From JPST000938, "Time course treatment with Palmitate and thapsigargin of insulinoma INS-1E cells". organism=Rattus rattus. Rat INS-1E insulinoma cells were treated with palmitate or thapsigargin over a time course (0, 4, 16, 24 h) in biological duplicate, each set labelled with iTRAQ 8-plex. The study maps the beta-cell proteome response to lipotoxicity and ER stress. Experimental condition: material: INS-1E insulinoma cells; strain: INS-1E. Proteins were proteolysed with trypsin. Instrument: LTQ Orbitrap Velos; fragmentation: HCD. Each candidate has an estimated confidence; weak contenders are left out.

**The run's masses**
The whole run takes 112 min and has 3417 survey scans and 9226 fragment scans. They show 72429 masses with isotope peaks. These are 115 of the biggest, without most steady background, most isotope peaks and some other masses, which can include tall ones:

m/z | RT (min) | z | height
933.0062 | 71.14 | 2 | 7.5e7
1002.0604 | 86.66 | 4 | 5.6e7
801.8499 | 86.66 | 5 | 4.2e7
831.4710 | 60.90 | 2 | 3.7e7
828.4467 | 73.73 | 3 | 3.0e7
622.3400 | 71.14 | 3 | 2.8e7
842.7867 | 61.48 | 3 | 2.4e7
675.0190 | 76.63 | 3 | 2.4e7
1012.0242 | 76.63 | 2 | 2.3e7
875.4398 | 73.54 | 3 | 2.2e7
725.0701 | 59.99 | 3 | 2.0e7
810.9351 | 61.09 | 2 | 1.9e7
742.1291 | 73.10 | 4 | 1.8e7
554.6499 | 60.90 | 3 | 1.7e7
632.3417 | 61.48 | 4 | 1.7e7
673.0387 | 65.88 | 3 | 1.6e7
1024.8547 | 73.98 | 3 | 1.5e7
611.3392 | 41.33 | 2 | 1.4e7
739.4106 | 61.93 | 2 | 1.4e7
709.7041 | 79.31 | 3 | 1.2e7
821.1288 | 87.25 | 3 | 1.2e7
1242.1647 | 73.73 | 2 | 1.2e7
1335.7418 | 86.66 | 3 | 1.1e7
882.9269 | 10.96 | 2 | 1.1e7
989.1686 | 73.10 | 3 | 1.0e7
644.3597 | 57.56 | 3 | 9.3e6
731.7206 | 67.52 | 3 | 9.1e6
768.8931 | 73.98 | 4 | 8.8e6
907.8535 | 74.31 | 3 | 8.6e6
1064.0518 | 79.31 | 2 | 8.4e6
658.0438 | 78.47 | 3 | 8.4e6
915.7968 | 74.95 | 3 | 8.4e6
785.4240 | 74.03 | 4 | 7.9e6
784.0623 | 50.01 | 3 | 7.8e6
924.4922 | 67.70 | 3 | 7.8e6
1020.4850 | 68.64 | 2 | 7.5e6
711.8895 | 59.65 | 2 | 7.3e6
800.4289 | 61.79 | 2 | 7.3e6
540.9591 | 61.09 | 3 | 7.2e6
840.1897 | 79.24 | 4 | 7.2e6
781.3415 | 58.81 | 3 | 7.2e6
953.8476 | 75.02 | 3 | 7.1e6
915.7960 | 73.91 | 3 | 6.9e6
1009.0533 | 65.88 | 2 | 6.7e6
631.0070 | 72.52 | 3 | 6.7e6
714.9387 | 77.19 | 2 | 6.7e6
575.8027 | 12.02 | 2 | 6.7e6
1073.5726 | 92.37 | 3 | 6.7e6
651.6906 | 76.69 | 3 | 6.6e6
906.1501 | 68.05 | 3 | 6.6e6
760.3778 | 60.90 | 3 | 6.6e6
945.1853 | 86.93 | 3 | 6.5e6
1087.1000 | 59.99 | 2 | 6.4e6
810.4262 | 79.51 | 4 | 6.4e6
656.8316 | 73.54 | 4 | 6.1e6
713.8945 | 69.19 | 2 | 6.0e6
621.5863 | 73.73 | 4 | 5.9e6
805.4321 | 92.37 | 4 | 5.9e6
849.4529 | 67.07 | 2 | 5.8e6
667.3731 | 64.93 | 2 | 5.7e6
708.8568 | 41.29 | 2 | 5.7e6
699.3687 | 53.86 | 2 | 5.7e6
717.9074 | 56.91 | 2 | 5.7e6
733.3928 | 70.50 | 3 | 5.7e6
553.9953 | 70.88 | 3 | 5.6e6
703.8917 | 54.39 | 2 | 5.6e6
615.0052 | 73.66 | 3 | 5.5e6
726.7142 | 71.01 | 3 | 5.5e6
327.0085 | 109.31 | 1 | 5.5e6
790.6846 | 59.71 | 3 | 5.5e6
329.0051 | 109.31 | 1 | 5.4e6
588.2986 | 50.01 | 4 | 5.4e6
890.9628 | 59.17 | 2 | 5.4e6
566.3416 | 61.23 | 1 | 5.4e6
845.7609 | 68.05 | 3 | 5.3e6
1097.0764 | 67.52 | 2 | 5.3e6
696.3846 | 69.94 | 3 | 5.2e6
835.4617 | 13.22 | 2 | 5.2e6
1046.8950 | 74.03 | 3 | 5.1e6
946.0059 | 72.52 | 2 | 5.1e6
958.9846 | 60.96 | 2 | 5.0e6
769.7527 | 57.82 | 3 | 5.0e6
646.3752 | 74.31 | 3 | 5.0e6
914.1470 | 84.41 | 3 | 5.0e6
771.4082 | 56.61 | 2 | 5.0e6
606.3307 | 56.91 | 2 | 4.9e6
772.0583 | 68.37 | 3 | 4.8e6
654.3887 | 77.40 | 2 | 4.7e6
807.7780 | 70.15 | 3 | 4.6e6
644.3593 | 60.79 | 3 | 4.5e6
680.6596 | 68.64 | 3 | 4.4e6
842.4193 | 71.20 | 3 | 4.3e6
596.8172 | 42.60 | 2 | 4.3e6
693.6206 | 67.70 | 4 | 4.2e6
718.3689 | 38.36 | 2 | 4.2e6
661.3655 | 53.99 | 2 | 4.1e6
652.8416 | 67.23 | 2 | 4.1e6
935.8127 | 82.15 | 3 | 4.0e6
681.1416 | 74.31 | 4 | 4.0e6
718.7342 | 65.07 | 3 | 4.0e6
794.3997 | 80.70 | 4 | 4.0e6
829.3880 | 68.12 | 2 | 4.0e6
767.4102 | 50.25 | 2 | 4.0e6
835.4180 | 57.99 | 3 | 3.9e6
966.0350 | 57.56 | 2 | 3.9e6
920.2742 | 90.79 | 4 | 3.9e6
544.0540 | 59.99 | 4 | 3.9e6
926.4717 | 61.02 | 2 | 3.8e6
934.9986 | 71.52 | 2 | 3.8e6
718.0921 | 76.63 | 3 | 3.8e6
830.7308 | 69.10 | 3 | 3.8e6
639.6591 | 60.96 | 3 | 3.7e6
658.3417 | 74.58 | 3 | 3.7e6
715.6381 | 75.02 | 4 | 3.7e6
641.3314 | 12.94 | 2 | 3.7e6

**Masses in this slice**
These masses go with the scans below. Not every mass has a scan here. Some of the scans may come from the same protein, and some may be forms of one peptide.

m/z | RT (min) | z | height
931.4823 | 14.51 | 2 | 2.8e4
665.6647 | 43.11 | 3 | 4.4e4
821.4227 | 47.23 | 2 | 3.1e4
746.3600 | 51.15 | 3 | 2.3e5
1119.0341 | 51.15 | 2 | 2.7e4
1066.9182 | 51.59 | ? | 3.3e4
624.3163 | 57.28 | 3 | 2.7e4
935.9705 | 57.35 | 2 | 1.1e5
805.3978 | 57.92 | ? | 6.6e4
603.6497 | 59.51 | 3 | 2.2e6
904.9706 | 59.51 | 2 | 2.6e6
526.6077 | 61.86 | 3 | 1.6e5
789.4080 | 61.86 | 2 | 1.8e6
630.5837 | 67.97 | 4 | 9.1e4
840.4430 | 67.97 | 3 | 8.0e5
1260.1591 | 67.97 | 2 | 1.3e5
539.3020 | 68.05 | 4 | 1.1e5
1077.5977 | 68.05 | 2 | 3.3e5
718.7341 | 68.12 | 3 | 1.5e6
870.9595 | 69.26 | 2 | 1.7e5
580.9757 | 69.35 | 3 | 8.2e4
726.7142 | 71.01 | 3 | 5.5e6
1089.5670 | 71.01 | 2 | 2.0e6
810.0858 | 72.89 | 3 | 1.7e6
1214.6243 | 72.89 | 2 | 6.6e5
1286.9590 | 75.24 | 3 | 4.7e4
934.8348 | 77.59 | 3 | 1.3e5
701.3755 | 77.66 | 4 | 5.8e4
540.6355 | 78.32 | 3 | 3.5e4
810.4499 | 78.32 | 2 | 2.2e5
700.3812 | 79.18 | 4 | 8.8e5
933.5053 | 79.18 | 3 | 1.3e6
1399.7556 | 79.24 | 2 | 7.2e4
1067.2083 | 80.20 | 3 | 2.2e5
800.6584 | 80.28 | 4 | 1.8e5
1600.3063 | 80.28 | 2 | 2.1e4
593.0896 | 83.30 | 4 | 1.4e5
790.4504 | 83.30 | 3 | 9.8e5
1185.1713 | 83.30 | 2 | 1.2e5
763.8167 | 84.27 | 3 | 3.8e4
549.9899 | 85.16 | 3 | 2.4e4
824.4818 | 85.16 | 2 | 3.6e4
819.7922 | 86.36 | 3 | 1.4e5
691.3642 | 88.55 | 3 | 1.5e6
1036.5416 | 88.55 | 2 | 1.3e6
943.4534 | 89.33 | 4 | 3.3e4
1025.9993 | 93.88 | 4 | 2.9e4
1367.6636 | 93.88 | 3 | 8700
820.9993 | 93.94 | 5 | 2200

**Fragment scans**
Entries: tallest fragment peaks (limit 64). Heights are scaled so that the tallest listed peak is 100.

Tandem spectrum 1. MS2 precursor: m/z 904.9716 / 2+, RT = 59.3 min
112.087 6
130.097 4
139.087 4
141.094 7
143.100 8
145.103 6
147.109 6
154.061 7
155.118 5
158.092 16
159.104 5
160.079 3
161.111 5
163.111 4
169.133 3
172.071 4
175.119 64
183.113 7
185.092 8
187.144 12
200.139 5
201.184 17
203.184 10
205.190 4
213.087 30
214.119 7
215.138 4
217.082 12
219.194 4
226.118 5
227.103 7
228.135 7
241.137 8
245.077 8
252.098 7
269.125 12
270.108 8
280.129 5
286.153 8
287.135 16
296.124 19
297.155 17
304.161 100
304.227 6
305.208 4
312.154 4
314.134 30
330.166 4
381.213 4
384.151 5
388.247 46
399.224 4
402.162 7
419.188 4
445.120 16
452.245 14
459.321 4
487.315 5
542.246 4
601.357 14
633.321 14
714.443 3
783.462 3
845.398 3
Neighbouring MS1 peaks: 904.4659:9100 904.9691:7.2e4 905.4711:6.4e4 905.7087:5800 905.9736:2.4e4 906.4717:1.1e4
Call: [iTRAQ8plex]-M[Oxidation]VNLSVPDTIDER
Match confidence: firm, 99%
Peak assignments:
  112.087 Imm-R-NH3
  158.092 y1-NH3
  175.119 y1
  286.153 y2-H2O
  287.135 y2-NH3
  296.124 internal-PDT-H2O
  304.161 y2
  305.208 cleaved tag
  312.154 internal-VPD
  314.134 internal-PDT
  330.166 internal-DTI
  402.162 y3-NH3
  419.188 y3
  452.245 b1
  487.315 b2-CH4SO
  542.246 internal-PDTID
  601.357 b3-CH4SO
  633.321 y5
  714.443 b4-CH4SO
  845.398 y7

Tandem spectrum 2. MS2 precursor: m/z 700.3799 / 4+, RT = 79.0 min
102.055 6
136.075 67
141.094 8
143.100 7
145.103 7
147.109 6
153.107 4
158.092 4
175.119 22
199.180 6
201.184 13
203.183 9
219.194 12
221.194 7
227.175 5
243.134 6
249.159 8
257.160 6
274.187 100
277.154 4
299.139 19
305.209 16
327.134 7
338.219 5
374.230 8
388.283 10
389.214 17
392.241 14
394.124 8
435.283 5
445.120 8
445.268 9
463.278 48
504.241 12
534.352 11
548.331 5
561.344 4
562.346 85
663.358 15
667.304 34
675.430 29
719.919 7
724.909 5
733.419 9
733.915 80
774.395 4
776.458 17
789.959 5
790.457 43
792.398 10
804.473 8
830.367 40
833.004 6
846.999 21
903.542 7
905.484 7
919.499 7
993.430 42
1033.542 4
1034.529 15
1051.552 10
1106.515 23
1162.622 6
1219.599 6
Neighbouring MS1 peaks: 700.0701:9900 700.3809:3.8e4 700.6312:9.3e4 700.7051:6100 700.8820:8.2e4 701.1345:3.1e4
Call: [iTRAQ8plex]-SAVLEDDK[iTRAQ8plex]LLLYYYDDVR
Match confidence: firm, 99%
Peak assignments:
  102.055 Imm-E
  136.075 Imm-Y
  158.092 y1-NH3
  175.119 y1
  199.180 internal-LL-CO
  227.175 internal-LL
  243.134 internal-LE
  249.159 internal-LY-CO
  257.160 y2-NH3
  274.187 y2
  277.154 internal-LY
  299.139 internal-YY-CO
  305.209 cleaved tag
  327.134 internal-YY
  389.214 y3
  392.241 b1
  394.124 internal-YDD
  435.283 a2
  445.268 b2-H2O
  463.278 b2
  504.241 y4
  534.352 a3
  548.331 internal-DK[iTRAQ8plex]
  562.346 b3
  663.358 internal-DDK[iTRAQ8plex]
  667.304 y5
  675.430 b4
  724.909 b8-H2O++
  733.915 b8++
  790.457 b9++
  792.398 internal-EDDK[iTRAQ8plex]
  804.473 b5
  830.367 y6
  846.999 b10++
  903.542 b11++
  919.499 b6
  993.430 y7
  1034.529 b7
  1106.515 y8
  1219.599 y9

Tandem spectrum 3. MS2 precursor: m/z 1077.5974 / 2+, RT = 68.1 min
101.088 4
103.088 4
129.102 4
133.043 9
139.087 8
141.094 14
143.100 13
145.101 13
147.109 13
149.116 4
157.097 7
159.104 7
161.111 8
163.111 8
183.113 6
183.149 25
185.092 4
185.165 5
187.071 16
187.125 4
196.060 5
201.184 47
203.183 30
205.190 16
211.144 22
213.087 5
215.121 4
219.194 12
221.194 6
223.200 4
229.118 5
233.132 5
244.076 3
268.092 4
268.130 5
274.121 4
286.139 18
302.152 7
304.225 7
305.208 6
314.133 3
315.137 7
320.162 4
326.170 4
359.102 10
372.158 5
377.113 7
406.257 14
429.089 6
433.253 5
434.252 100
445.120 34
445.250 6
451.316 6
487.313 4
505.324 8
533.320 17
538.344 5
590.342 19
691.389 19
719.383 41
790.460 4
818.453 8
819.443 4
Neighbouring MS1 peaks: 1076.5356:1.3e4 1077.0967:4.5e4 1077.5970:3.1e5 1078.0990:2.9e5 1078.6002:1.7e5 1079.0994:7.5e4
Call: [iTRAQ8plex]-EVGEVLC[Carbamidomethyl]TDPLVSK[iTRAQ8plex]
Match confidence: firm, 99%
Peak assignments:
  133.043 Imm-C(cam)
  268.130 internal-VGE-H2O
  286.139 internal-VGE
  305.208 cleaved tag
  314.133 internal-TDP
  326.170 internal-DPL
  359.102 internal-C[Carbamidomethyl]TD-H2O
  377.113 internal-C[Carbamidomethyl]TD
  406.257 a1
  434.252 b1
  451.316 y1
  505.324 a2
  533.320 b2
  538.344 y2
  590.342 b3
  691.389 a4
  719.383 b4
  790.460 a5
  818.453 b5
  819.443 b5 iso1

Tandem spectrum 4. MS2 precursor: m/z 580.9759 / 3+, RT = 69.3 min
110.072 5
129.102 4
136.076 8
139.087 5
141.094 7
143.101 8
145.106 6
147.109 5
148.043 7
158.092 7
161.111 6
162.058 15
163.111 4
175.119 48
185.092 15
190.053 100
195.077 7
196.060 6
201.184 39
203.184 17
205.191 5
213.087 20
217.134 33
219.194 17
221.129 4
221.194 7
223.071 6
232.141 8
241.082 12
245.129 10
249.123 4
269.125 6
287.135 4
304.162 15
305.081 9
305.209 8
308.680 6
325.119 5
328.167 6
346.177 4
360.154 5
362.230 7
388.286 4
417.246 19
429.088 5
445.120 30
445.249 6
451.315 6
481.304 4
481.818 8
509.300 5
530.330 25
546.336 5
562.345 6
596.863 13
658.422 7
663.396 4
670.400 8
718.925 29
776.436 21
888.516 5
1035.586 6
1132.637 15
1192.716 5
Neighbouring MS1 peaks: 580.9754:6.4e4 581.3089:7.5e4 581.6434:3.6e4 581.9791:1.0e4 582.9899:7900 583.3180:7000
Call: [Acetyl]-M[Oxidation]DPFTEK[iTRAQ8plex]LLER
Match confidence: firm, 99%
Peak assignments:
  158.092 y1-NH3
  162.058 a1
  175.119 y1
  185.092 internal-DP-CO
  190.053 b1
  213.087 internal-DP
  217.134 internal-PF-CO
  221.129 internal-FT-CO
  241.082 b2-CH4SO
  245.129 internal-PF
  249.123 internal-FT
  287.135 y2-NH3
  304.162 y2
  305.081 b2
  305.209 cleaved tag
  328.167 internal-PFT-H2O
  346.177 internal-PFT
  360.154 internal-DPF
  417.246 y3
  481.818 y5++
  530.330 y4
  546.336 y6++
  562.345 internal-EK[iTRAQ8plex]
  596.863 y7++
  663.396 internal-TEK[iTRAQ8plex]
  670.400 y8++
  718.925 y9++
  776.436 y10++
  1192.716 y7

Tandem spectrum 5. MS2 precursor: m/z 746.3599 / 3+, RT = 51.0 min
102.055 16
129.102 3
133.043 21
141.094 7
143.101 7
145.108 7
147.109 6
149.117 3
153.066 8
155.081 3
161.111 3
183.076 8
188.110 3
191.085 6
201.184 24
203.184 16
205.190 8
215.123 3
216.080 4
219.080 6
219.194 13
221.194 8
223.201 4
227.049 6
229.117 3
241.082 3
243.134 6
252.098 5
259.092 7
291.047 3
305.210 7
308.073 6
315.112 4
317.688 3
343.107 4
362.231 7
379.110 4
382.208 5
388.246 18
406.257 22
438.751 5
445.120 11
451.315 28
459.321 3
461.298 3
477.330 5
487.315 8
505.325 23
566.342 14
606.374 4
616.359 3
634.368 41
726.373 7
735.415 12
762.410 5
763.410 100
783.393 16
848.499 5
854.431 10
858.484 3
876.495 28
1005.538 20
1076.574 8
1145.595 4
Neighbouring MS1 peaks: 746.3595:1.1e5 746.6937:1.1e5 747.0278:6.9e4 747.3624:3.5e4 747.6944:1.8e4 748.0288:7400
Call: [iTRAQ8plex]-TVEEIEAC[Carbamidomethyl]M[Oxidation]AGC[Carbamidomethyl]DK[iTRAQ8plex]
Match confidence: firm, 99%
Peak assignments:
  102.055 Imm-E
  133.043 Imm-C(cam)
  191.085 internal-M[Oxidation]A-CO
  219.080 internal-M[Oxidation]A
  229.117 internal-VE
  241.082 internal-EE-H2O
  243.134 internal-EI
  259.092 internal-EE
  305.210 cleaved tag
  308.073 internal-C[Carbamidomethyl]M[Oxidation]
  379.110 internal-AC[Carbamidomethyl]M[Oxidation]
  406.257 b1
  451.315 y1
  477.330 a2
  487.315 b2-H2O
  505.325 b2
  566.342 y2
  606.374 a3
  616.359 b3-H2O
  634.368 b3
  726.373 y3
  735.415 a4
  763.410 b4
  783.393 y4
  848.499 a5
  854.431 y5
  858.484 b5-H2O
  876.495 b5
  1005.538 b6
  1076.574 b7

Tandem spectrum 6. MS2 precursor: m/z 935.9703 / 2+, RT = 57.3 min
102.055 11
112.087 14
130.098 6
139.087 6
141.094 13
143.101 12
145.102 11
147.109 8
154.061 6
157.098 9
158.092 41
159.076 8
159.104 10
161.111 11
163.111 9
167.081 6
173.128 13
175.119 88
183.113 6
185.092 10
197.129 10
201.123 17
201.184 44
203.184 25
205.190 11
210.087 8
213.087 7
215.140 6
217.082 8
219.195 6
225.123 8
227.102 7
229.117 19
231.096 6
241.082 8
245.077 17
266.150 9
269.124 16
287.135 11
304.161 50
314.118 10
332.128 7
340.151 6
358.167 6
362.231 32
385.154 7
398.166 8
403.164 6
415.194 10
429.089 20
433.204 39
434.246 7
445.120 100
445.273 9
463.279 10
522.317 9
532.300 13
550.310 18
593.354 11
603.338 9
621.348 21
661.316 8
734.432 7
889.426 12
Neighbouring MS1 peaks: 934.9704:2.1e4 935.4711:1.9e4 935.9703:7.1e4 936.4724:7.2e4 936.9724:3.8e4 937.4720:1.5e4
Call: [iTRAQ8plex]-GTSALM[Oxidation]TVELDEER
Match confidence: firm, 99%
Peak assignments:
  102.055 Imm-E
  112.087 Imm-R-NH3
  158.092 y1-NH3
  175.119 y1
  287.135 y2-NH3
  304.161 y2
  362.231 b1
  415.194 y3-H2O
  433.204 y3
  445.273 b2-H2O
  463.279 b2
  522.317 a3
  532.300 b3-H2O
  550.310 b3
  593.354 a4
  603.338 b4-H2O
  621.348 b4
  661.316 y5
  734.432 b5
  889.426 y7

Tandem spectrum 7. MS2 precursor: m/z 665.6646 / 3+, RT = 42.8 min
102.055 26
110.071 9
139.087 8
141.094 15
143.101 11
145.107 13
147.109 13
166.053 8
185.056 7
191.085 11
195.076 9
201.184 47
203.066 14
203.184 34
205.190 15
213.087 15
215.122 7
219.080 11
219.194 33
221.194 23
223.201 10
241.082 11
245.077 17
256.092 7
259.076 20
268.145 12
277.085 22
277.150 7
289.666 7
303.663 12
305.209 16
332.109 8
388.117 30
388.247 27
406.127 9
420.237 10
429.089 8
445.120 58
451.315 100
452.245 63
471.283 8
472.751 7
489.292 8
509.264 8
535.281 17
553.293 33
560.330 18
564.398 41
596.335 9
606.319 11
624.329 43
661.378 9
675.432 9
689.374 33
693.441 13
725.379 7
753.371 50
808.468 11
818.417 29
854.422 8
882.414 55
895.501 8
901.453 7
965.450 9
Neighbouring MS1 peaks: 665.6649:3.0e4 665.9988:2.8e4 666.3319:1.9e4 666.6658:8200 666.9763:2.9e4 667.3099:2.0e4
Call: [iTRAQ8plex]-M[Oxidation]TAEEM[Oxidation]ASDELK[iTRAQ8plex]
Match confidence: firm, 99%
Peak assignments:
  102.055 Imm-E
  305.209 cleaved tag
  332.109 internal-SDE
  388.117 internal-EEM[Oxidation]-H2O
  406.127 internal-EEM[Oxidation]
  451.315 y1
  452.245 b1
  489.292 b2-CH4SO
  535.281 b2-H2O
  553.293 b2
  560.330 b3-CH4SO
  564.398 y2
  596.335 a3
  606.319 b3-H2O
  624.329 b3
  675.432 y3-H2O
  689.374 b4-CH4SO
  693.441 y3
  725.379 a4
  753.371 b4
  808.468 y4
  818.417 b5-CH4SO
  854.422 a5
  882.414 b5
  895.501 y5
  965.450 b6-CH4SO

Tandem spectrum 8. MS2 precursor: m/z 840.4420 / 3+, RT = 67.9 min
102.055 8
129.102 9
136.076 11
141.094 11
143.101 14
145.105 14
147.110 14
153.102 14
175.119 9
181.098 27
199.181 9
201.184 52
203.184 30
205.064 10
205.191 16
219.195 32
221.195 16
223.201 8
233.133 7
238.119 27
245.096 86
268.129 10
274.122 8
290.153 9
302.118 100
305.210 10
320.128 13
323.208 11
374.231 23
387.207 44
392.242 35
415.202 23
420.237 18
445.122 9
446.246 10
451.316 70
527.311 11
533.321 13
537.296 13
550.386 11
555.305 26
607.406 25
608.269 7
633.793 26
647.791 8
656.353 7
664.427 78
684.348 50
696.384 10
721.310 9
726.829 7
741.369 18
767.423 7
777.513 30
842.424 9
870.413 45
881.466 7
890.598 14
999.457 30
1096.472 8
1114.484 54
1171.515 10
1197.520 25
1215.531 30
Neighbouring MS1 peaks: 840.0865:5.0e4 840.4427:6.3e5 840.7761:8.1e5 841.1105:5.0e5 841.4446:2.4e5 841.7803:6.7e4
Call: [iTRAQ8plex]-SYEGEEDTPM[Oxidation]GLLLGGVK[iTRAQ8plex]
Match confidence: firm, 99%
Peak assignments:
  102.055 Imm-E
  136.076 Imm-Y
  205.064 internal-M[Oxidation]G
  245.096 internal-PM[Oxidation]
  302.118 internal-PM[Oxidation]G
  305.210 cleaved tag
  392.242 b1
  415.202 internal-PM[Oxidation]GL
  451.316 y1
  527.311 a2
  537.296 b2-H2O
  550.386 y2
  555.305 b2
  607.406 y3
  656.353 a3
  664.427 y4
  684.348 b3
  741.369 b4
  777.513 y5
  842.424 a5
  870.413 b5
  881.466 y14-NH3++
  890.598 y6
  999.457 b6
  1096.472 b7-H2O
  1114.484 b7
  1197.520 b8-H2O
  1215.531 b8

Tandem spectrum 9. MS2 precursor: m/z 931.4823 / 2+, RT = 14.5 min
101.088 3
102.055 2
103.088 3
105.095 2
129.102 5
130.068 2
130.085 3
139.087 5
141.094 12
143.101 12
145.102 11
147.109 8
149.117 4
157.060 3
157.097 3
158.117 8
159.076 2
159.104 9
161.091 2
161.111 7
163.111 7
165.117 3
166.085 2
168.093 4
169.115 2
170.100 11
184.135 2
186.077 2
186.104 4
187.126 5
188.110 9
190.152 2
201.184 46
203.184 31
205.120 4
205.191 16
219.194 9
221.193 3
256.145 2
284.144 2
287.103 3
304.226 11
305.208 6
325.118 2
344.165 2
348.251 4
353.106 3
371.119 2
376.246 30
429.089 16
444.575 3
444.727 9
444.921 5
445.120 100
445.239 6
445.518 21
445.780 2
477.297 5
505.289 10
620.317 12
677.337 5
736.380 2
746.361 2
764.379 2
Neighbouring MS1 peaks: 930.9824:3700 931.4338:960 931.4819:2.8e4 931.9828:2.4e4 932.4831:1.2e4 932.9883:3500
Call: [iTRAQ8plex]-AEDGSSSK[iTRAQ8plex]EGTSV
Match confidence: good, 90%
Peak assignments:
  102.055 Imm-E
  205.120 y2
  305.208 cleaved tag
  348.251 a1
  376.246 b1
  477.297 a2
  505.289 b2
  620.317 b3
  677.337 b4
  736.380 a5
  746.361 b5-H2O
  764.379 b5

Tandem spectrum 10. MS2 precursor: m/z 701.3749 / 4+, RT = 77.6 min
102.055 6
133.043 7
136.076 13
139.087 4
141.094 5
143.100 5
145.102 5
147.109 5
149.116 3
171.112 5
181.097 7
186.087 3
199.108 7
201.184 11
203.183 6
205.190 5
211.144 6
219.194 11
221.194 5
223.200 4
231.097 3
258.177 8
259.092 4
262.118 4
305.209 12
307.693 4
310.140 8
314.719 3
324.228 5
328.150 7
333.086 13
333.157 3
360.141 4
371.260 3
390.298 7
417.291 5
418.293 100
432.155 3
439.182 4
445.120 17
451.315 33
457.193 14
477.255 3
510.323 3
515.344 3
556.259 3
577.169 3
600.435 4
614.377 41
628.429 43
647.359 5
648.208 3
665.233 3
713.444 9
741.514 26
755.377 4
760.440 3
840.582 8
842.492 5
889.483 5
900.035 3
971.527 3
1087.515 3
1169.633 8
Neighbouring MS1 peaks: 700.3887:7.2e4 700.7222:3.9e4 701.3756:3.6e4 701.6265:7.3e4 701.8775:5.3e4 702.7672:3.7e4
Call: [iTRAQ8plex]-IPLIVC[Carbamidomethyl]GDFNAEPTEEVYK[iTRAQ8plex]
Match confidence: firm, 99%
Peak assignments:
  102.055 Imm-E
  133.043 Imm-C(cam)
  136.076 Imm-Y
  171.112 internal-PT-CO
  181.097 internal-PT-H2O
  186.087 internal-NA
  199.108 internal-PT
  211.144 internal-PL
  231.097 internal-TE
  259.092 internal-EE
  262.118 internal-FN
  305.209 cleaved tag
  307.693 y2++
  310.140 internal-EPT-H2O
  324.228 internal-PLI
  328.150 internal-EPT
  333.086 internal-C[Carbamidomethyl]GD
  333.157 internal-FNA
  360.141 internal-TEE
  390.298 a1
  418.293 b1
  432.155 internal-VC[Carbamidomethyl]GD
  451.315 y1
  457.193 internal-EPTE
  515.344 b2
  556.259 internal-PTEEV
  600.435 a3
  614.377 y2
  628.429 b3
  713.444 y3
  741.514 b4
  840.582 b5
  842.492 y4
  971.527 y5
  1169.633 y7

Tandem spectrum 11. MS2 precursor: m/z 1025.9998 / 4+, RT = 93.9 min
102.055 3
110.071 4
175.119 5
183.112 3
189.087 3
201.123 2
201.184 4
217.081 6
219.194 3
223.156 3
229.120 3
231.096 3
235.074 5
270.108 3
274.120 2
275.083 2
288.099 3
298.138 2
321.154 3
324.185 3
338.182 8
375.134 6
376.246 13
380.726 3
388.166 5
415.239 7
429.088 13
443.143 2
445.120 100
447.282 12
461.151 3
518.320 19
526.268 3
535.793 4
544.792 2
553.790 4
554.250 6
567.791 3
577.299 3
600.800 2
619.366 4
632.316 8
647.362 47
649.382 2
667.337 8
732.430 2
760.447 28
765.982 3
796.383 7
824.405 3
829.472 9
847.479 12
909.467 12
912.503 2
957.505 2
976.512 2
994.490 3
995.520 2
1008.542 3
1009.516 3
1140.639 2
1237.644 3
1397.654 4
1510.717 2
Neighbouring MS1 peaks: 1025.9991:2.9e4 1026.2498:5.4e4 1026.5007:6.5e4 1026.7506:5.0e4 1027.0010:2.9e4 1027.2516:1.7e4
Call: [iTRAQ8plex]-AAAEISM[Oxidation]GTEVSEEDIC[Carbamidomethyl]NILHLC[Carbamidomethyl]TQVIEISEYR
Match confidence: firm, 99%
Peak assignments:
  102.055 Imm-E
  110.071 Imm-H
  175.119 y1
  183.112 internal-IS-H2O
  189.087 internal-SE-CO
  201.123 internal-IS
  217.081 internal-SE
  229.120 internal-EV
  231.096 internal-TE
  235.074 internal-SM[Oxidation]
  274.120 internal-IC[Carbamidomethyl]
  275.083 internal-C[Carbamidomethyl]N
  321.154 y2-NH3
  338.182 y2
  376.246 b1
  388.166 internal-IC[Carbamidomethyl]N
  447.282 b2
  461.151 internal-SEED
  518.320 b3
  554.250 y4
  619.366 a4
  647.362 b4
  667.337 y5
  760.447 b5
  796.383 y6
  824.405 y13++
  829.472 b6-H2O
  847.479 b6
  909.467 y7
  976.512 b7-H2O
  994.490 b7
  1008.542 y8
  1237.644 y10
  1397.654 y11
  1510.717 y12

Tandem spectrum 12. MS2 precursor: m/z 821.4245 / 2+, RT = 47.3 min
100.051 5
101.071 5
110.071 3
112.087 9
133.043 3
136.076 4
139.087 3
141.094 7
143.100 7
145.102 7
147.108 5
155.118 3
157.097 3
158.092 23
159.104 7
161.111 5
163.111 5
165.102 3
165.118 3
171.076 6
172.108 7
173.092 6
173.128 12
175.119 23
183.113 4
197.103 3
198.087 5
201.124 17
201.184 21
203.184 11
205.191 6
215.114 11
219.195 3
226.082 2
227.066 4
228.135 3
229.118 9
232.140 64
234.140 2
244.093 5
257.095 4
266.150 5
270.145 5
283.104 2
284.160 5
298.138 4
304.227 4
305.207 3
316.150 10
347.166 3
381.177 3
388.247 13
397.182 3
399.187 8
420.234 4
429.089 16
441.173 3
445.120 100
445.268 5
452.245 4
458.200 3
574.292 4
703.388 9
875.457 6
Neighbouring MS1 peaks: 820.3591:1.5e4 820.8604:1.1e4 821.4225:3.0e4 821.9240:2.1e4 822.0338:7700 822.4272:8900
Call: [iTRAQ8plex]-M[Oxidation]SLDISTVQDGR
Match confidence: firm, 99%
Peak assignments:
  101.071 Imm-Q
  112.087 Imm-R-NH3
  158.092 y1-NH3
  175.119 y1
  215.114 y2-NH3
  232.140 y2
  298.138 internal-SLD-H2O
  305.207 cleaved tag
  316.150 internal-SLD
  347.166 y3
  452.245 b1
  458.200 y4-NH3
  574.292 y5
  703.388 b4-CH4SO
  875.457 y8

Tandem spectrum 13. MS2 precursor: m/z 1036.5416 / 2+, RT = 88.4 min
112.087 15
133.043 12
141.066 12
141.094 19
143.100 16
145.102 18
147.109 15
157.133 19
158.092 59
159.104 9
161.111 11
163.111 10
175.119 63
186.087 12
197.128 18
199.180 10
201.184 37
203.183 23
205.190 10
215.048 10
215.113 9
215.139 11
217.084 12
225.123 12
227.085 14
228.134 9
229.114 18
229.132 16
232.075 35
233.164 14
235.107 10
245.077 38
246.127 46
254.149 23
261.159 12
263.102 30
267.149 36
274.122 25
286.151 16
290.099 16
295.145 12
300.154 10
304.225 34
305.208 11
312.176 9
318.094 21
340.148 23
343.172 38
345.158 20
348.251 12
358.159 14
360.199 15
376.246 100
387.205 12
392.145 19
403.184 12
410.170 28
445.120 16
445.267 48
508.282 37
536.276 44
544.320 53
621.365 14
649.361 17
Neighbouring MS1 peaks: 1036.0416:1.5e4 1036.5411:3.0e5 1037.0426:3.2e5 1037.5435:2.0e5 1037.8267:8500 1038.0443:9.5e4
Call: [iTRAQ8plex]-AC[Carbamidomethyl]LIFFDEIDAIGGAR
Match confidence: good, 90%
Peak assignments:
  112.087 Imm-R-NH3
  133.043 Imm-C(cam)
  158.092 y1-NH3
  175.119 y1
  186.087 internal-GGA
  228.134 internal-IGG
  229.132 y2-NH3
  286.151 y3-NH3
  300.154 internal-IDA
  305.208 cleaved tag
  340.148 internal-DEI-H2O
  343.172 y4-NH3
  348.251 a1
  358.159 internal-DEI
  360.199 y4
  376.246 b1
  387.205 internal-C[Carbamidomethyl]LI
  392.145 internal-FDE
  410.170 internal-FFD
  508.282 a2
  536.276 b2
  544.320 y6
  621.365 a3
  649.361 b3

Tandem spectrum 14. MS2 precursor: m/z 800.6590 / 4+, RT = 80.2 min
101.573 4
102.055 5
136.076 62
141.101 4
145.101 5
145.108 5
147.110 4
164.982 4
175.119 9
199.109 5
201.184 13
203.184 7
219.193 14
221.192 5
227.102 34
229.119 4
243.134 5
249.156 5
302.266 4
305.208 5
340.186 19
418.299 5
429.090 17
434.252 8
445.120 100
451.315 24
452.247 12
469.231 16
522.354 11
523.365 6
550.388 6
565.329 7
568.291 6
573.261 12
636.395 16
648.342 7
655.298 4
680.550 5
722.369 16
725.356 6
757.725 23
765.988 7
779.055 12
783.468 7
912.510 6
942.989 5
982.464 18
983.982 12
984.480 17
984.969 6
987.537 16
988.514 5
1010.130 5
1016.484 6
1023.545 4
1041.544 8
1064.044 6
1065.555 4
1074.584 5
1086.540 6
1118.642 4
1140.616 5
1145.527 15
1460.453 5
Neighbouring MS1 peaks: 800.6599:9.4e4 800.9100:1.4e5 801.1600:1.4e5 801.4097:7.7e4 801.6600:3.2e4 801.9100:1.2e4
Call: [iTRAQ8plex]-M[Oxidation]LC[Carbamidomethyl]EQYYLVAPELEVEEFNAK[iTRAQ8plex]
Match confidence: firm, 99%
Peak assignments:
  102.055 Imm-E
  136.076 Imm-Y
  305.208 cleaved tag
  340.186 internal-PEL
  451.315 y1
  452.247 b1
  469.231 internal-PELE
  522.354 y2
  523.365 y2 iso1
  565.329 b2
  568.291 internal-PELEV
  636.395 y3
  725.356 b3
  783.468 y4
  912.510 y5
  982.464 b5
  1023.545 y6-H2O
  1041.544 y6
  1140.616 y7
  1145.527 b6

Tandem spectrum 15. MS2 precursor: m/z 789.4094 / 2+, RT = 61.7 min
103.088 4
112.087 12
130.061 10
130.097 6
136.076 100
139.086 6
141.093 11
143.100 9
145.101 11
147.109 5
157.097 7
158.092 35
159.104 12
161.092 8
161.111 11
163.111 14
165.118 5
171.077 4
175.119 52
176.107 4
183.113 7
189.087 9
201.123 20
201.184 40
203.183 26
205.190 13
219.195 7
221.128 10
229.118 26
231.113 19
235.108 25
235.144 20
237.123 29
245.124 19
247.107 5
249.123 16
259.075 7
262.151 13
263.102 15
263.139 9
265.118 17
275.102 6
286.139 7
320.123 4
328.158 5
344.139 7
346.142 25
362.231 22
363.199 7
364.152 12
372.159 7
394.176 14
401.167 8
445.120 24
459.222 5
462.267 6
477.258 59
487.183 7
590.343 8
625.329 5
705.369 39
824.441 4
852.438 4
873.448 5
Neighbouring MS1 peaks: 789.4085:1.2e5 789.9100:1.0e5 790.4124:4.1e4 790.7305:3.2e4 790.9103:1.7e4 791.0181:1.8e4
Call: [iTRAQ8plex]-GDLDFTYVTSR
Match confidence: firm, 99%
Peak assignments:
  112.087 Imm-R-NH3
  136.076 Imm-Y
  158.092 y1-NH3
  175.119 y1
  245.124 y2-NH3
  262.151 y2
  344.139 internal-DLD
  346.142 internal-DFT-H2O
  362.231 b1
  363.199 y3
  364.152 internal-DFT
  462.267 y4
  477.258 b2
  590.343 b3
  625.329 y5
  705.369 b4
  824.441 a5
  852.438 b5
  873.448 y7

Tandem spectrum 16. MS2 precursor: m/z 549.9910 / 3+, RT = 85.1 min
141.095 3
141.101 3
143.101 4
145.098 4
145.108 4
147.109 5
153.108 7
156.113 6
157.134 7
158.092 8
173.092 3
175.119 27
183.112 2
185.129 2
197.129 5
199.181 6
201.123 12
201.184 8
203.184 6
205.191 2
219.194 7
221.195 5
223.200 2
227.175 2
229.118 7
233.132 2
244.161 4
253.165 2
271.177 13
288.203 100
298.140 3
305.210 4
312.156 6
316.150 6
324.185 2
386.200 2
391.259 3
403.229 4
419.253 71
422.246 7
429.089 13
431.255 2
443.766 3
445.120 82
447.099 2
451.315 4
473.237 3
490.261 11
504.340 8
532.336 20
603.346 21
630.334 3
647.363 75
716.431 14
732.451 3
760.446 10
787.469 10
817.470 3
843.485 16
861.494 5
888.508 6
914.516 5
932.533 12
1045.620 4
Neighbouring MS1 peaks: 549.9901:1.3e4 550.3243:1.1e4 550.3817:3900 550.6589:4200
Call: [iTRAQ8plex]-NIDLTAIISDLR
Match confidence: firm, 99%
Peak assignments:
  145.098 internal-TA-CO
  157.134 internal-AI-CO
  158.092 y1-NH3
  173.092 internal-TA
  175.119 y1
  183.112 internal-IS-H2O
  185.129 internal-AI
  199.181 internal-II-CO
  201.123 internal-IS
  227.175 internal-II
  229.118 internal-ID
  271.177 y2-NH3
  288.203 y2
  298.140 internal-ISD-H2O
  305.210 cleaved tag
  316.150 internal-ISD
  386.200 y3-NH3
  391.259 a1
  403.229 y3
  419.253 b1
  473.237 y4-NH3
  490.261 y4
  504.340 a2
  532.336 b2
  603.346 y5
  630.334 b3-NH3
  647.363 b3
  716.431 y6
  732.451 a4
  760.446 b4
  787.469 y7
  843.485 b5-H2O
  861.494 b5
  888.508 y8
  914.516 b6-H2O
  932.533 b6
  1045.620 b7

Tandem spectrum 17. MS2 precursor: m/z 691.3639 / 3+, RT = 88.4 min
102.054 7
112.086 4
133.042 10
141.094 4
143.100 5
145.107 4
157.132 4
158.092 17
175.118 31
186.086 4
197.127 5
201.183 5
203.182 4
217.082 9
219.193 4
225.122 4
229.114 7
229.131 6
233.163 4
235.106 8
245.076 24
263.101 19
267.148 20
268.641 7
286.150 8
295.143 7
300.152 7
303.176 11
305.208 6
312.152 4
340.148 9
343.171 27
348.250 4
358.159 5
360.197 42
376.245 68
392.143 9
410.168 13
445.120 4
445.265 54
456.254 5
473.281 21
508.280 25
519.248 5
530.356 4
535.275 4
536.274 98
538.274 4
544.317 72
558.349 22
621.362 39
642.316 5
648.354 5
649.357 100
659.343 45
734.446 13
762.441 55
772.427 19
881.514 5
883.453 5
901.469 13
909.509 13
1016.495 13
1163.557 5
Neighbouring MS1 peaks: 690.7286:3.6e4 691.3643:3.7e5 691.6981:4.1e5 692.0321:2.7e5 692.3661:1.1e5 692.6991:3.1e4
Same neutral mass as scan 13, at another charge and at about the same time. Recurring here: that scan's b1, b2, b3, y1, y4 and y6.
Call: [iTRAQ8plex]-AC[Carbamidomethyl]LIFFDEIDAIGGAR
Match confidence: firm, 99%
Peak assignments:
  102.054 Imm-E
  112.086 Imm-R-NH3
  133.042 Imm-C(cam)
  158.092 y1-NH3
  175.118 y1
  186.086 internal-GGA
  217.082 internal-DE-CO
  229.114 internal-ID
  229.131 y2-NH3
  235.106 internal-FD-CO
  245.076 internal-DE
  263.101 internal-FD
  267.148 internal-FF-CO
  286.150 y3-NH3
  295.143 internal-FF
  300.152 internal-IDA
  303.176 y3
  305.208 cleaved tag
  340.148 internal-DEI-H2O
  343.171 y4-NH3
  348.250 a1
  358.159 internal-DEI
  360.197 y4
  376.245 b1
  392.143 internal-FDE
  410.168 internal-FFD
  456.254 y5-NH3
  473.281 y5
  508.280 a2
  536.274 b2
  544.317 y6
  621.362 a3
  642.316 y7-NH3
  649.357 b3
  659.343 y7
  734.446 a4
  762.441 b4
  772.427 y8
  881.514 a5
  883.453 y9-H2O
  901.469 y9
  909.509 b5
  1016.495 y10
  1163.557 y11

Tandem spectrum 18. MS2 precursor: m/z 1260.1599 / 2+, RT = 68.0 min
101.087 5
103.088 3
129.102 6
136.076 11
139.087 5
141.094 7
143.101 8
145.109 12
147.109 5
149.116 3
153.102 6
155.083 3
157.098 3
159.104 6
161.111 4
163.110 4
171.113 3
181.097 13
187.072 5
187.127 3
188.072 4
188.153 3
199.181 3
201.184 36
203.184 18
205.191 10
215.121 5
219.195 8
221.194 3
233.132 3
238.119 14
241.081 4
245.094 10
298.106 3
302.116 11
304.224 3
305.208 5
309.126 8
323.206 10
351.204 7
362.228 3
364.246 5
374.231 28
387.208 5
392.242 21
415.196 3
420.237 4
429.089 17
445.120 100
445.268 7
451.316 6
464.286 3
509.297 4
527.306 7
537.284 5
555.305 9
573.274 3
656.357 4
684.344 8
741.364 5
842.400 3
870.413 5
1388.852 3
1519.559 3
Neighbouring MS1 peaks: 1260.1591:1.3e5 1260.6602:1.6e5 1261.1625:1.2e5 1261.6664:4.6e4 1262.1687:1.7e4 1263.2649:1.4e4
Same neutral mass as scan 8, at another charge and at about the same time. The peaks in common include scan 8's b1, b2, b3, b4, b5 and y1.
Call: [iTRAQ8plex]-SYEGEEDTPM[Oxidation]GLLLGGVK[iTRAQ8plex]
Match confidence: good, 90%
Peak assignments:
  136.076 Imm-Y
  305.208 cleaved tag
  364.246 a1
  392.242 b1
  451.316 y1
  527.306 a2
  555.305 b2
  656.357 a3
  684.344 b3
  741.364 b4
  870.413 b5

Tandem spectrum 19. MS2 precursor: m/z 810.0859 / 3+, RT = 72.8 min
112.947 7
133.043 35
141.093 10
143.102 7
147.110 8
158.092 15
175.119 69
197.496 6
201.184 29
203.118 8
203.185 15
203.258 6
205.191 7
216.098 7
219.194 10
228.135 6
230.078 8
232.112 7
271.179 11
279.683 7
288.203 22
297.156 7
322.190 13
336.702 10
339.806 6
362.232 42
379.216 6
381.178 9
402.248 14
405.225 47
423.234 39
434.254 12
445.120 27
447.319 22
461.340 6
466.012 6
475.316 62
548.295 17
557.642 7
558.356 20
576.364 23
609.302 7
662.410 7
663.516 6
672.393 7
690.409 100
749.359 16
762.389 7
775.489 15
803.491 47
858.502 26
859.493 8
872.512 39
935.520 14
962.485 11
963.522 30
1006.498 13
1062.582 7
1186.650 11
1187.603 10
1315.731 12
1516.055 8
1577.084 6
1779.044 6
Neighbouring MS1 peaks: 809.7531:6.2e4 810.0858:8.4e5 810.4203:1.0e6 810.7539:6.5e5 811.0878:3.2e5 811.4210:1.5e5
Call: [iTRAQ8plex]-GITNLC[Carbamidomethyl]VIGGDGSLTGADTFR
Match confidence: firm, 99%
Peak assignments:
  133.043 Imm-C(cam)
  158.092 y1-NH3
  175.119 y1
  203.118 y3-H2O++
  216.098 internal-TN
  228.135 internal-NL
  230.078 internal-GGD
  322.190 y2
  362.232 b1
  405.225 y3-H2O
  423.234 y3
  447.319 a2
  475.316 b2
  558.356 b3-H2O
  576.364 b3
  609.302 y5
  662.410 a4
  672.393 b4-H2O
  690.409 b4
  749.359 y7-H2O
  775.489 a5
  803.491 b5
  935.520 a6
  963.522 b6
  1006.498 y10-H2O
  1062.582 b7

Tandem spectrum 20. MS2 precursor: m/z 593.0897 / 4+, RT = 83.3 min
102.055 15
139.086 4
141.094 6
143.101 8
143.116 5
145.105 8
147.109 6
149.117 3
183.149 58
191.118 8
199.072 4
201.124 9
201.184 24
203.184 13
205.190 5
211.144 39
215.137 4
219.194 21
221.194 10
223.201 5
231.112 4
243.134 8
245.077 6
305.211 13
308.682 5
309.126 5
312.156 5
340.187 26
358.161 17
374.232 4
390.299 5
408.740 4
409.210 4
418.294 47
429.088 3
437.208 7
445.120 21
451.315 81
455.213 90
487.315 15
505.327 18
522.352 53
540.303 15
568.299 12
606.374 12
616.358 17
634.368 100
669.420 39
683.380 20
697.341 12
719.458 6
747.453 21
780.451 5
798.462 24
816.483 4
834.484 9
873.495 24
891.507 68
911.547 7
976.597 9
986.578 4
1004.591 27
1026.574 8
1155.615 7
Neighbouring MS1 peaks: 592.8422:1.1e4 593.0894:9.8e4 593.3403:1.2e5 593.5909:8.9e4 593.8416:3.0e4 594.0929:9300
Call: [iTRAQ8plex]-LSEISGIPLEDIEFAK[iTRAQ8plex]
Match confidence: firm, 99%
Peak assignments:
  102.055 Imm-E
  183.149 internal-IP-CO
  201.124 internal-IS
  211.144 internal-IP
  215.137 internal-EI-CO
  243.134 internal-EI
  245.077 internal-ED
  305.211 cleaved tag
  340.187 internal-PLE
  358.161 internal-LED
  390.299 a1
  418.294 b1
  451.315 y1
  455.213 internal-PLED
  487.315 b2-H2O
  505.327 b2
  522.352 y2
  568.299 internal-PLEDI
  606.374 a3
  616.358 b3-H2O
  634.368 b3
  669.420 y3
  683.380 y9++
  697.341 internal-PLEDIE
  719.458 a4
  747.453 b4
  780.451 y4-H2O
  798.462 y4
  834.484 b5
  873.495 b6-H2O
  891.507 b6
  911.547 y5
  976.597 a7
  986.578 b7-H2O
  1004.591 b7
  1026.574 y6
  1155.615 y7

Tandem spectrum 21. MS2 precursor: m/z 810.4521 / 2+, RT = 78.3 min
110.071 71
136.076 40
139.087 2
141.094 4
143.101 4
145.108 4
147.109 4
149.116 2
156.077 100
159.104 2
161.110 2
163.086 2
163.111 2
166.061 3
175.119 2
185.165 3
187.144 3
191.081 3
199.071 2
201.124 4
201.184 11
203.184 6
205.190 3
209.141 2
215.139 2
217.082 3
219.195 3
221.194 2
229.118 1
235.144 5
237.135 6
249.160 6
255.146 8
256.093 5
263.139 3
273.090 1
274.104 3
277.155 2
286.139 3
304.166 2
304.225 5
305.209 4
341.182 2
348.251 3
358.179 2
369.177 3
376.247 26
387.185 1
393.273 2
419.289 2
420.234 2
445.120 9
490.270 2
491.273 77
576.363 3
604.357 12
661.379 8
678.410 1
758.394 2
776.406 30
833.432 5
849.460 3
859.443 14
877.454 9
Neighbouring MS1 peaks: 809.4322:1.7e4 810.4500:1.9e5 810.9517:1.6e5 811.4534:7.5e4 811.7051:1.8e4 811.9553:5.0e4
Call: [iTRAQ8plex]-ADIGDTIVYLVH
Match confidence: firm, 99%
Peak assignments:
  110.071 Imm-H
  136.076 Imm-Y
  156.077 y1
  187.144 internal-TI-CO
  199.071 internal-DT-H2O
  201.124 internal-DI-CO
  215.139 internal-TI
  217.082 internal-DT
  229.118 internal-DI
  235.144 internal-VY-CO
  237.135 y2-H2O
  249.160 internal-YL-CO
  255.146 y2
  256.093 internal-GDT-H2O
  263.139 internal-VY
  274.104 internal-GDT
  277.155 internal-YL
  286.139 internal-DIG
  305.209 cleaved tag
  348.251 a1
  376.247 b1
  387.185 internal-IGDT
  491.273 b2
  576.363 a3
  604.357 b3
  661.379 b4
  758.394 b5-H2O
  776.406 b5
  849.460 a6
  859.443 b6-H2O
  877.454 b6

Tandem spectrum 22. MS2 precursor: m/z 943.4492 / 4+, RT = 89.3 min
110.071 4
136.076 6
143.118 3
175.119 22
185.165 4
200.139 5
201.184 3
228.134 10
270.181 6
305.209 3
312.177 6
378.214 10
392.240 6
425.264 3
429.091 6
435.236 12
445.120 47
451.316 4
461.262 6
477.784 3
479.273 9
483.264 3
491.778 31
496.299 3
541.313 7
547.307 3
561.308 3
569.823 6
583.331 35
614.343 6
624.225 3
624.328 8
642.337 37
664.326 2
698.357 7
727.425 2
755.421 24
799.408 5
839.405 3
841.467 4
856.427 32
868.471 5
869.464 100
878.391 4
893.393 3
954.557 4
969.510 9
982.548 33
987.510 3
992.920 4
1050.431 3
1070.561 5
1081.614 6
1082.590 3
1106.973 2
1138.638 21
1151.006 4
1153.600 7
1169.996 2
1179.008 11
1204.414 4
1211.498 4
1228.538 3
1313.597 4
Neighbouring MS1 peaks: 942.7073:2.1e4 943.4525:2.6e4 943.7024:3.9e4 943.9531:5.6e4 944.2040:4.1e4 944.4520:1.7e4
Call: [iTRAQ8plex]-SSYLNIVGLVGSIDNDFC[Carbamidomethyl]GTDM[Oxidation]TIGTDSALHR + a sodium ion in place of a proton (+21.982 Da) (site open)
Match confidence: good, 90%
Peak assignments:
  110.071 Imm-H
  136.076 Imm-Y
  175.119 y1
  200.139 internal-LN-CO
  228.134 internal-LN
  270.181 internal-IVG
  305.209 cleaved tag
  312.177 y2
  392.240 b1
  425.264 y3
  461.262 b2-H2O
  479.273 b2
  496.299 y4
  583.331 y5
  614.343 a3
  624.328 b3-H2O
  642.337 b3
  698.357 y6
  727.425 a4
  755.421 b4
  799.408 y7
  839.405 y8-NH3
  841.467 a5
  856.427 y8
  869.464 b5
  878.391 y24+++
  954.557 a6
  969.510 y9
  982.548 b6
  1070.561 y10
  1081.614 b7
  1138.638 b8
  1153.600 y11-CH4SO

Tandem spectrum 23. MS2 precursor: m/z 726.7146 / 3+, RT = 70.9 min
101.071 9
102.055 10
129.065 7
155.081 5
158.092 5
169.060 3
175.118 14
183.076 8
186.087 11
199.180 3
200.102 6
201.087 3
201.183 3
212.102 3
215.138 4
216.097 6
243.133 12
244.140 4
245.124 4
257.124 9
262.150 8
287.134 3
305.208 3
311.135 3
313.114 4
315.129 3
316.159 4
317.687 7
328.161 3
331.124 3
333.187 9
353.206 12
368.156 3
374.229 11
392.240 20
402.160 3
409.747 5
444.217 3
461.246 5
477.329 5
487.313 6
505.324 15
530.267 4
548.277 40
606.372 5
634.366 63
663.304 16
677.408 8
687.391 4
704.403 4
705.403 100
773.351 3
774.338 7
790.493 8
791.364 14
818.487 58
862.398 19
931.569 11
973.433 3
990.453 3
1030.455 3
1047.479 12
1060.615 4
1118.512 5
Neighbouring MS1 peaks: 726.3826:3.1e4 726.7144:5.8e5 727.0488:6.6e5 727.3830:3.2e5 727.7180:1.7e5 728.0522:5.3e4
Call: [iTRAQ8plex]-SIEALLEAGQAQDSQASR
Match confidence: firm, 99%
Peak assignments:
  101.071 Imm-Q
  102.055 Imm-E
  129.065 internal-AG
  158.092 y1-NH3
  175.118 y1
  183.076 internal-EA-H2O
  186.087 internal-GQ
  200.102 internal-QA
  201.087 internal-EA
  215.138 internal-IE-CO
  216.097 internal-SQ
  243.133 internal-IE
  244.140 y2-H2O
  245.124 y2-NH3
  257.124 internal-AGQ
  262.150 y2
  287.134 internal-SQA
  305.208 cleaved tag
  313.114 internal-QDS-H2O
  315.129 internal-AQD
  316.159 y3-NH3
  328.161 internal-QAQ
  331.124 internal-QDS
  333.187 y3
  392.240 b1
  402.160 internal-AQDS
  444.217 y4-NH3
  461.246 y4
  477.329 a2
  487.313 b2-H2O
  505.324 b2
  530.267 y5-H2O
  548.277 y5
  606.372 a3
  634.366 b3
  663.304 y6
  677.408 a4
  687.391 b4-H2O
  705.403 b4
  773.351 y7-H2O
  774.338 y7-NH3
  790.493 a5
  791.364 y7
  818.487 b5
  862.398 y8
  931.569 b6
  973.433 y9-NH3
  990.453 y9
  1030.455 y10-NH3
  1047.479 y10
  1060.615 b7
  1118.512 y11

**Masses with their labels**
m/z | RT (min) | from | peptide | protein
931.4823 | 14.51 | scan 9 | [iTRAQ8plex]-AEDGSSSK[iTRAQ8plex]EGTSV | Rrbp1
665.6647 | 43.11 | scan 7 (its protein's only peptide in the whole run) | [iTRAQ8plex]-M[Oxidation]TAEEM[Oxidation]ASDELK[iTRAQ8plex] | Tcea1 (rests on one peptide)
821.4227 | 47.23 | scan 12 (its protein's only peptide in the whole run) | [iTRAQ8plex]-M[Oxidation]SLDISTVQDGR | Topbp1 (rests on one peptide)
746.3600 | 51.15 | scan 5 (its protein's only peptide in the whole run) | [iTRAQ8plex]-TVEEIEAC[Carbamidomethyl]M[Oxidation]AGC[Carbamidomethyl]DK[iTRAQ8plex] | Pepd (rests on one peptide)
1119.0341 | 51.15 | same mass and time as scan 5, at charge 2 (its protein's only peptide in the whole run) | [iTRAQ8plex]-TVEEIEAC[Carbamidomethyl]M[Oxidation]AGC[Carbamidomethyl]DK[iTRAQ8plex] | Pepd (rests on one peptide)
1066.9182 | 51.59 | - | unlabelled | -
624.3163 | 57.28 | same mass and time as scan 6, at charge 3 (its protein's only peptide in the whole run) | [iTRAQ8plex]-GTSALM[Oxidation]TVELDEER | Svil (rests on one peptide)
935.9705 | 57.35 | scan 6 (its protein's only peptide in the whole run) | [iTRAQ8plex]-GTSALM[Oxidation]TVELDEER | Svil (rests on one peptide)
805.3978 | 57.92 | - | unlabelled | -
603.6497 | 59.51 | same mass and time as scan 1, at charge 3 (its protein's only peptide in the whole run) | [iTRAQ8plex]-M[Oxidation]VNLSVPDTIDER | Lcp1 (rests on one peptide)
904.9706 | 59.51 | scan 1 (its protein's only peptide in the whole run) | [iTRAQ8plex]-M[Oxidation]VNLSVPDTIDER | Lcp1 (rests on one peptide)
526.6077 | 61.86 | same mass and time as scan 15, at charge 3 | [iTRAQ8plex]-GDLDFTYVTSR | Dnajc6
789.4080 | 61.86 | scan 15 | [iTRAQ8plex]-GDLDFTYVTSR | Dnajc6
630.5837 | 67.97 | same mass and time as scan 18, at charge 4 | [iTRAQ8plex]-SYEGEEDTPM[Oxidation]GLLLGGVK[iTRAQ8plex] | Usp47
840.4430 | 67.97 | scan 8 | [iTRAQ8plex]-SYEGEEDTPM[Oxidation]GLLLGGVK[iTRAQ8plex] | Usp47
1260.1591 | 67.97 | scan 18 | [iTRAQ8plex]-SYEGEEDTPM[Oxidation]GLLLGGVK[iTRAQ8plex] | Usp47
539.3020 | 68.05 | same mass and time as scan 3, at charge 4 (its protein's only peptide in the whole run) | [iTRAQ8plex]-EVGEVLC[Carbamidomethyl]TDPLVSK[iTRAQ8plex] | Aldh5a1 (rests on one peptide)
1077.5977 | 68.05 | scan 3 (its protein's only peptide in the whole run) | [iTRAQ8plex]-EVGEVLC[Carbamidomethyl]TDPLVSK[iTRAQ8plex] | Aldh5a1 (rests on one peptide)
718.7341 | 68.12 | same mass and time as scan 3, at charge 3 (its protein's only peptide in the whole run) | [iTRAQ8plex]-EVGEVLC[Carbamidomethyl]TDPLVSK[iTRAQ8plex] | Aldh5a1 (rests on one peptide)
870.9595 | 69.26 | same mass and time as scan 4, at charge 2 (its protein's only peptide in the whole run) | [Acetyl]-M[Oxidation]DPFTEK[iTRAQ8plex]LLER | Anln (rests on one peptide)
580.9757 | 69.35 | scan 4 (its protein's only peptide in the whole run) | [Acetyl]-M[Oxidation]DPFTEK[iTRAQ8plex]LLER | Anln (rests on one peptide)
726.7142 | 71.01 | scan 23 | [iTRAQ8plex]-SIEALLEAGQAQDSQASR | Rrbp1
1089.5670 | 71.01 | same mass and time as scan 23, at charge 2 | [iTRAQ8plex]-SIEALLEAGQAQDSQASR | Rrbp1
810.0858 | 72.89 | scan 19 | [iTRAQ8plex]-GITNLC[Carbamidomethyl]VIGGDGSLTGADTFR | Pfkm
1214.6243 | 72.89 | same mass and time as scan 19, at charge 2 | [iTRAQ8plex]-GITNLC[Carbamidomethyl]VIGGDGSLTGADTFR | Pfkm
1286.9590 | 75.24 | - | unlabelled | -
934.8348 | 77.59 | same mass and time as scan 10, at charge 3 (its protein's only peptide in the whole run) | [iTRAQ8plex]-IPLIVC[Carbamidomethyl]GDFNAEPTEEVYK[iTRAQ8plex] | Noct (rests on one peptide)
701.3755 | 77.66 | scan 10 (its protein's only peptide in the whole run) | [iTRAQ8plex]-IPLIVC[Carbamidomethyl]GDFNAEPTEEVYK[iTRAQ8plex] | Noct (rests on one peptide)
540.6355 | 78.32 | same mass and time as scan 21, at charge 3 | [iTRAQ8plex]-ADIGDTIVYLVH | Lars1
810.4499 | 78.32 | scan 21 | [iTRAQ8plex]-ADIGDTIVYLVH | Lars1
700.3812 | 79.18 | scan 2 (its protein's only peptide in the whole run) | [iTRAQ8plex]-SAVLEDDK[iTRAQ8plex]LLLYYYDDVR | Acsl1 (rests on one peptide)
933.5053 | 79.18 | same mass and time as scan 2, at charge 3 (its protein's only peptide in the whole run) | [iTRAQ8plex]-SAVLEDDK[iTRAQ8plex]LLLYYYDDVR | Acsl1 (rests on one peptide)
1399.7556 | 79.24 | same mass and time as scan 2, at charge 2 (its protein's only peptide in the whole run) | [iTRAQ8plex]-SAVLEDDK[iTRAQ8plex]LLLYYYDDVR | Acsl1 (rests on one peptide)
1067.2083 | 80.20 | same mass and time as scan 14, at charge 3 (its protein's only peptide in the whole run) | [iTRAQ8plex]-M[Oxidation]LC[Carbamidomethyl]EQYYLVAPELEVEEFNAK[iTRAQ8plex] | Pdk3 (rests on one peptide)
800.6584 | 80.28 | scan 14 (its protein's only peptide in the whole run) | [iTRAQ8plex]-M[Oxidation]LC[Carbamidomethyl]EQYYLVAPELEVEEFNAK[iTRAQ8plex] | Pdk3 (rests on one peptide)
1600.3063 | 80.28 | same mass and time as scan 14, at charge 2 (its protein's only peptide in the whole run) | [iTRAQ8plex]-M[Oxidation]LC[Carbamidomethyl]EQYYLVAPELEVEEFNAK[iTRAQ8plex] | Pdk3 (rests on one peptide)
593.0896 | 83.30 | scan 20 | [iTRAQ8plex]-LSEISGIPLEDIEFAK[iTRAQ8plex] | Usp47
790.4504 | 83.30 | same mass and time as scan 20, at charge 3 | [iTRAQ8plex]-LSEISGIPLEDIEFAK[iTRAQ8plex] | Usp47
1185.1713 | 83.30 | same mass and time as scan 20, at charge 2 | [iTRAQ8plex]-LSEISGIPLEDIEFAK[iTRAQ8plex] | Usp47
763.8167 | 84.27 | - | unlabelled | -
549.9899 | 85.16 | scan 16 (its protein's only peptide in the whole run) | [iTRAQ8plex]-NIDLTAIISDLR | Odf2 (rests on one peptide)
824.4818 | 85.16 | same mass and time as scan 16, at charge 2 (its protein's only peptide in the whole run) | [iTRAQ8plex]-NIDLTAIISDLR | Odf2 (rests on one peptide)
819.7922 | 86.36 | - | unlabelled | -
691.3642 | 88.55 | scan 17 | [iTRAQ8plex]-AC[Carbamidomethyl]LIFFDEIDAIGGAR | Psmc2
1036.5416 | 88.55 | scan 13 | [iTRAQ8plex]-AC[Carbamidomethyl]LIFFDEIDAIGGAR | Psmc2
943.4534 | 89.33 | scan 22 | [iTRAQ8plex]-SSYLNIVGLVGSIDNDFC[Carbamidomethyl]GTDM[Oxidation]TIGTDSALHR and a sodium ion in place of a proton (+21.982 Da), position not fixed by the fragments | Pfkm
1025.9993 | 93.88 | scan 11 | [iTRAQ8plex]-AAAEISM[Oxidation]GTEVSEEDIC[Carbamidomethyl]NILHLC[Carbamidomethyl]TQVIEISEYR | Nop58
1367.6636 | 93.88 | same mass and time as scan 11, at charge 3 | [iTRAQ8plex]-AAAEISM[Oxidation]GTEVSEEDIC[Carbamidomethyl]NILHLC[Carbamidomethyl]TQVIEISEYR | Nop58
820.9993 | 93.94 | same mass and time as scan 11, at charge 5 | [iTRAQ8plex]-AAAEISM[Oxidation]GTEVSEEDIC[Carbamidomethyl]NILHLC[Carbamidomethyl]TQVIEISEYR | Nop58

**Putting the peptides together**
- Scans 8, 18 and 20: 2 peptides of Ubiquitin carboxyl-terminal hydrolase 47 (Usp47, A0A8I6A571, Rattus norvegicus). These scans cover residues 691-708 and 1279-1294 of its 1395 residues.
- Scans 9 and 23: 2 peptides of Ribosome-binding protein 1 (Rrbp1, F1M853, Rattus norvegicus). These scans cover residues 1009-1026 and 1441-1453 of its 1453 residues.
- Scans 19 and 22: 2 peptides of ATP-dependent 6-phosphofructokinase (Pfkm, A0A0G2KBC7, Rattus norvegicus). These scans cover residues 180-200 and 224-255 of its 851 residues.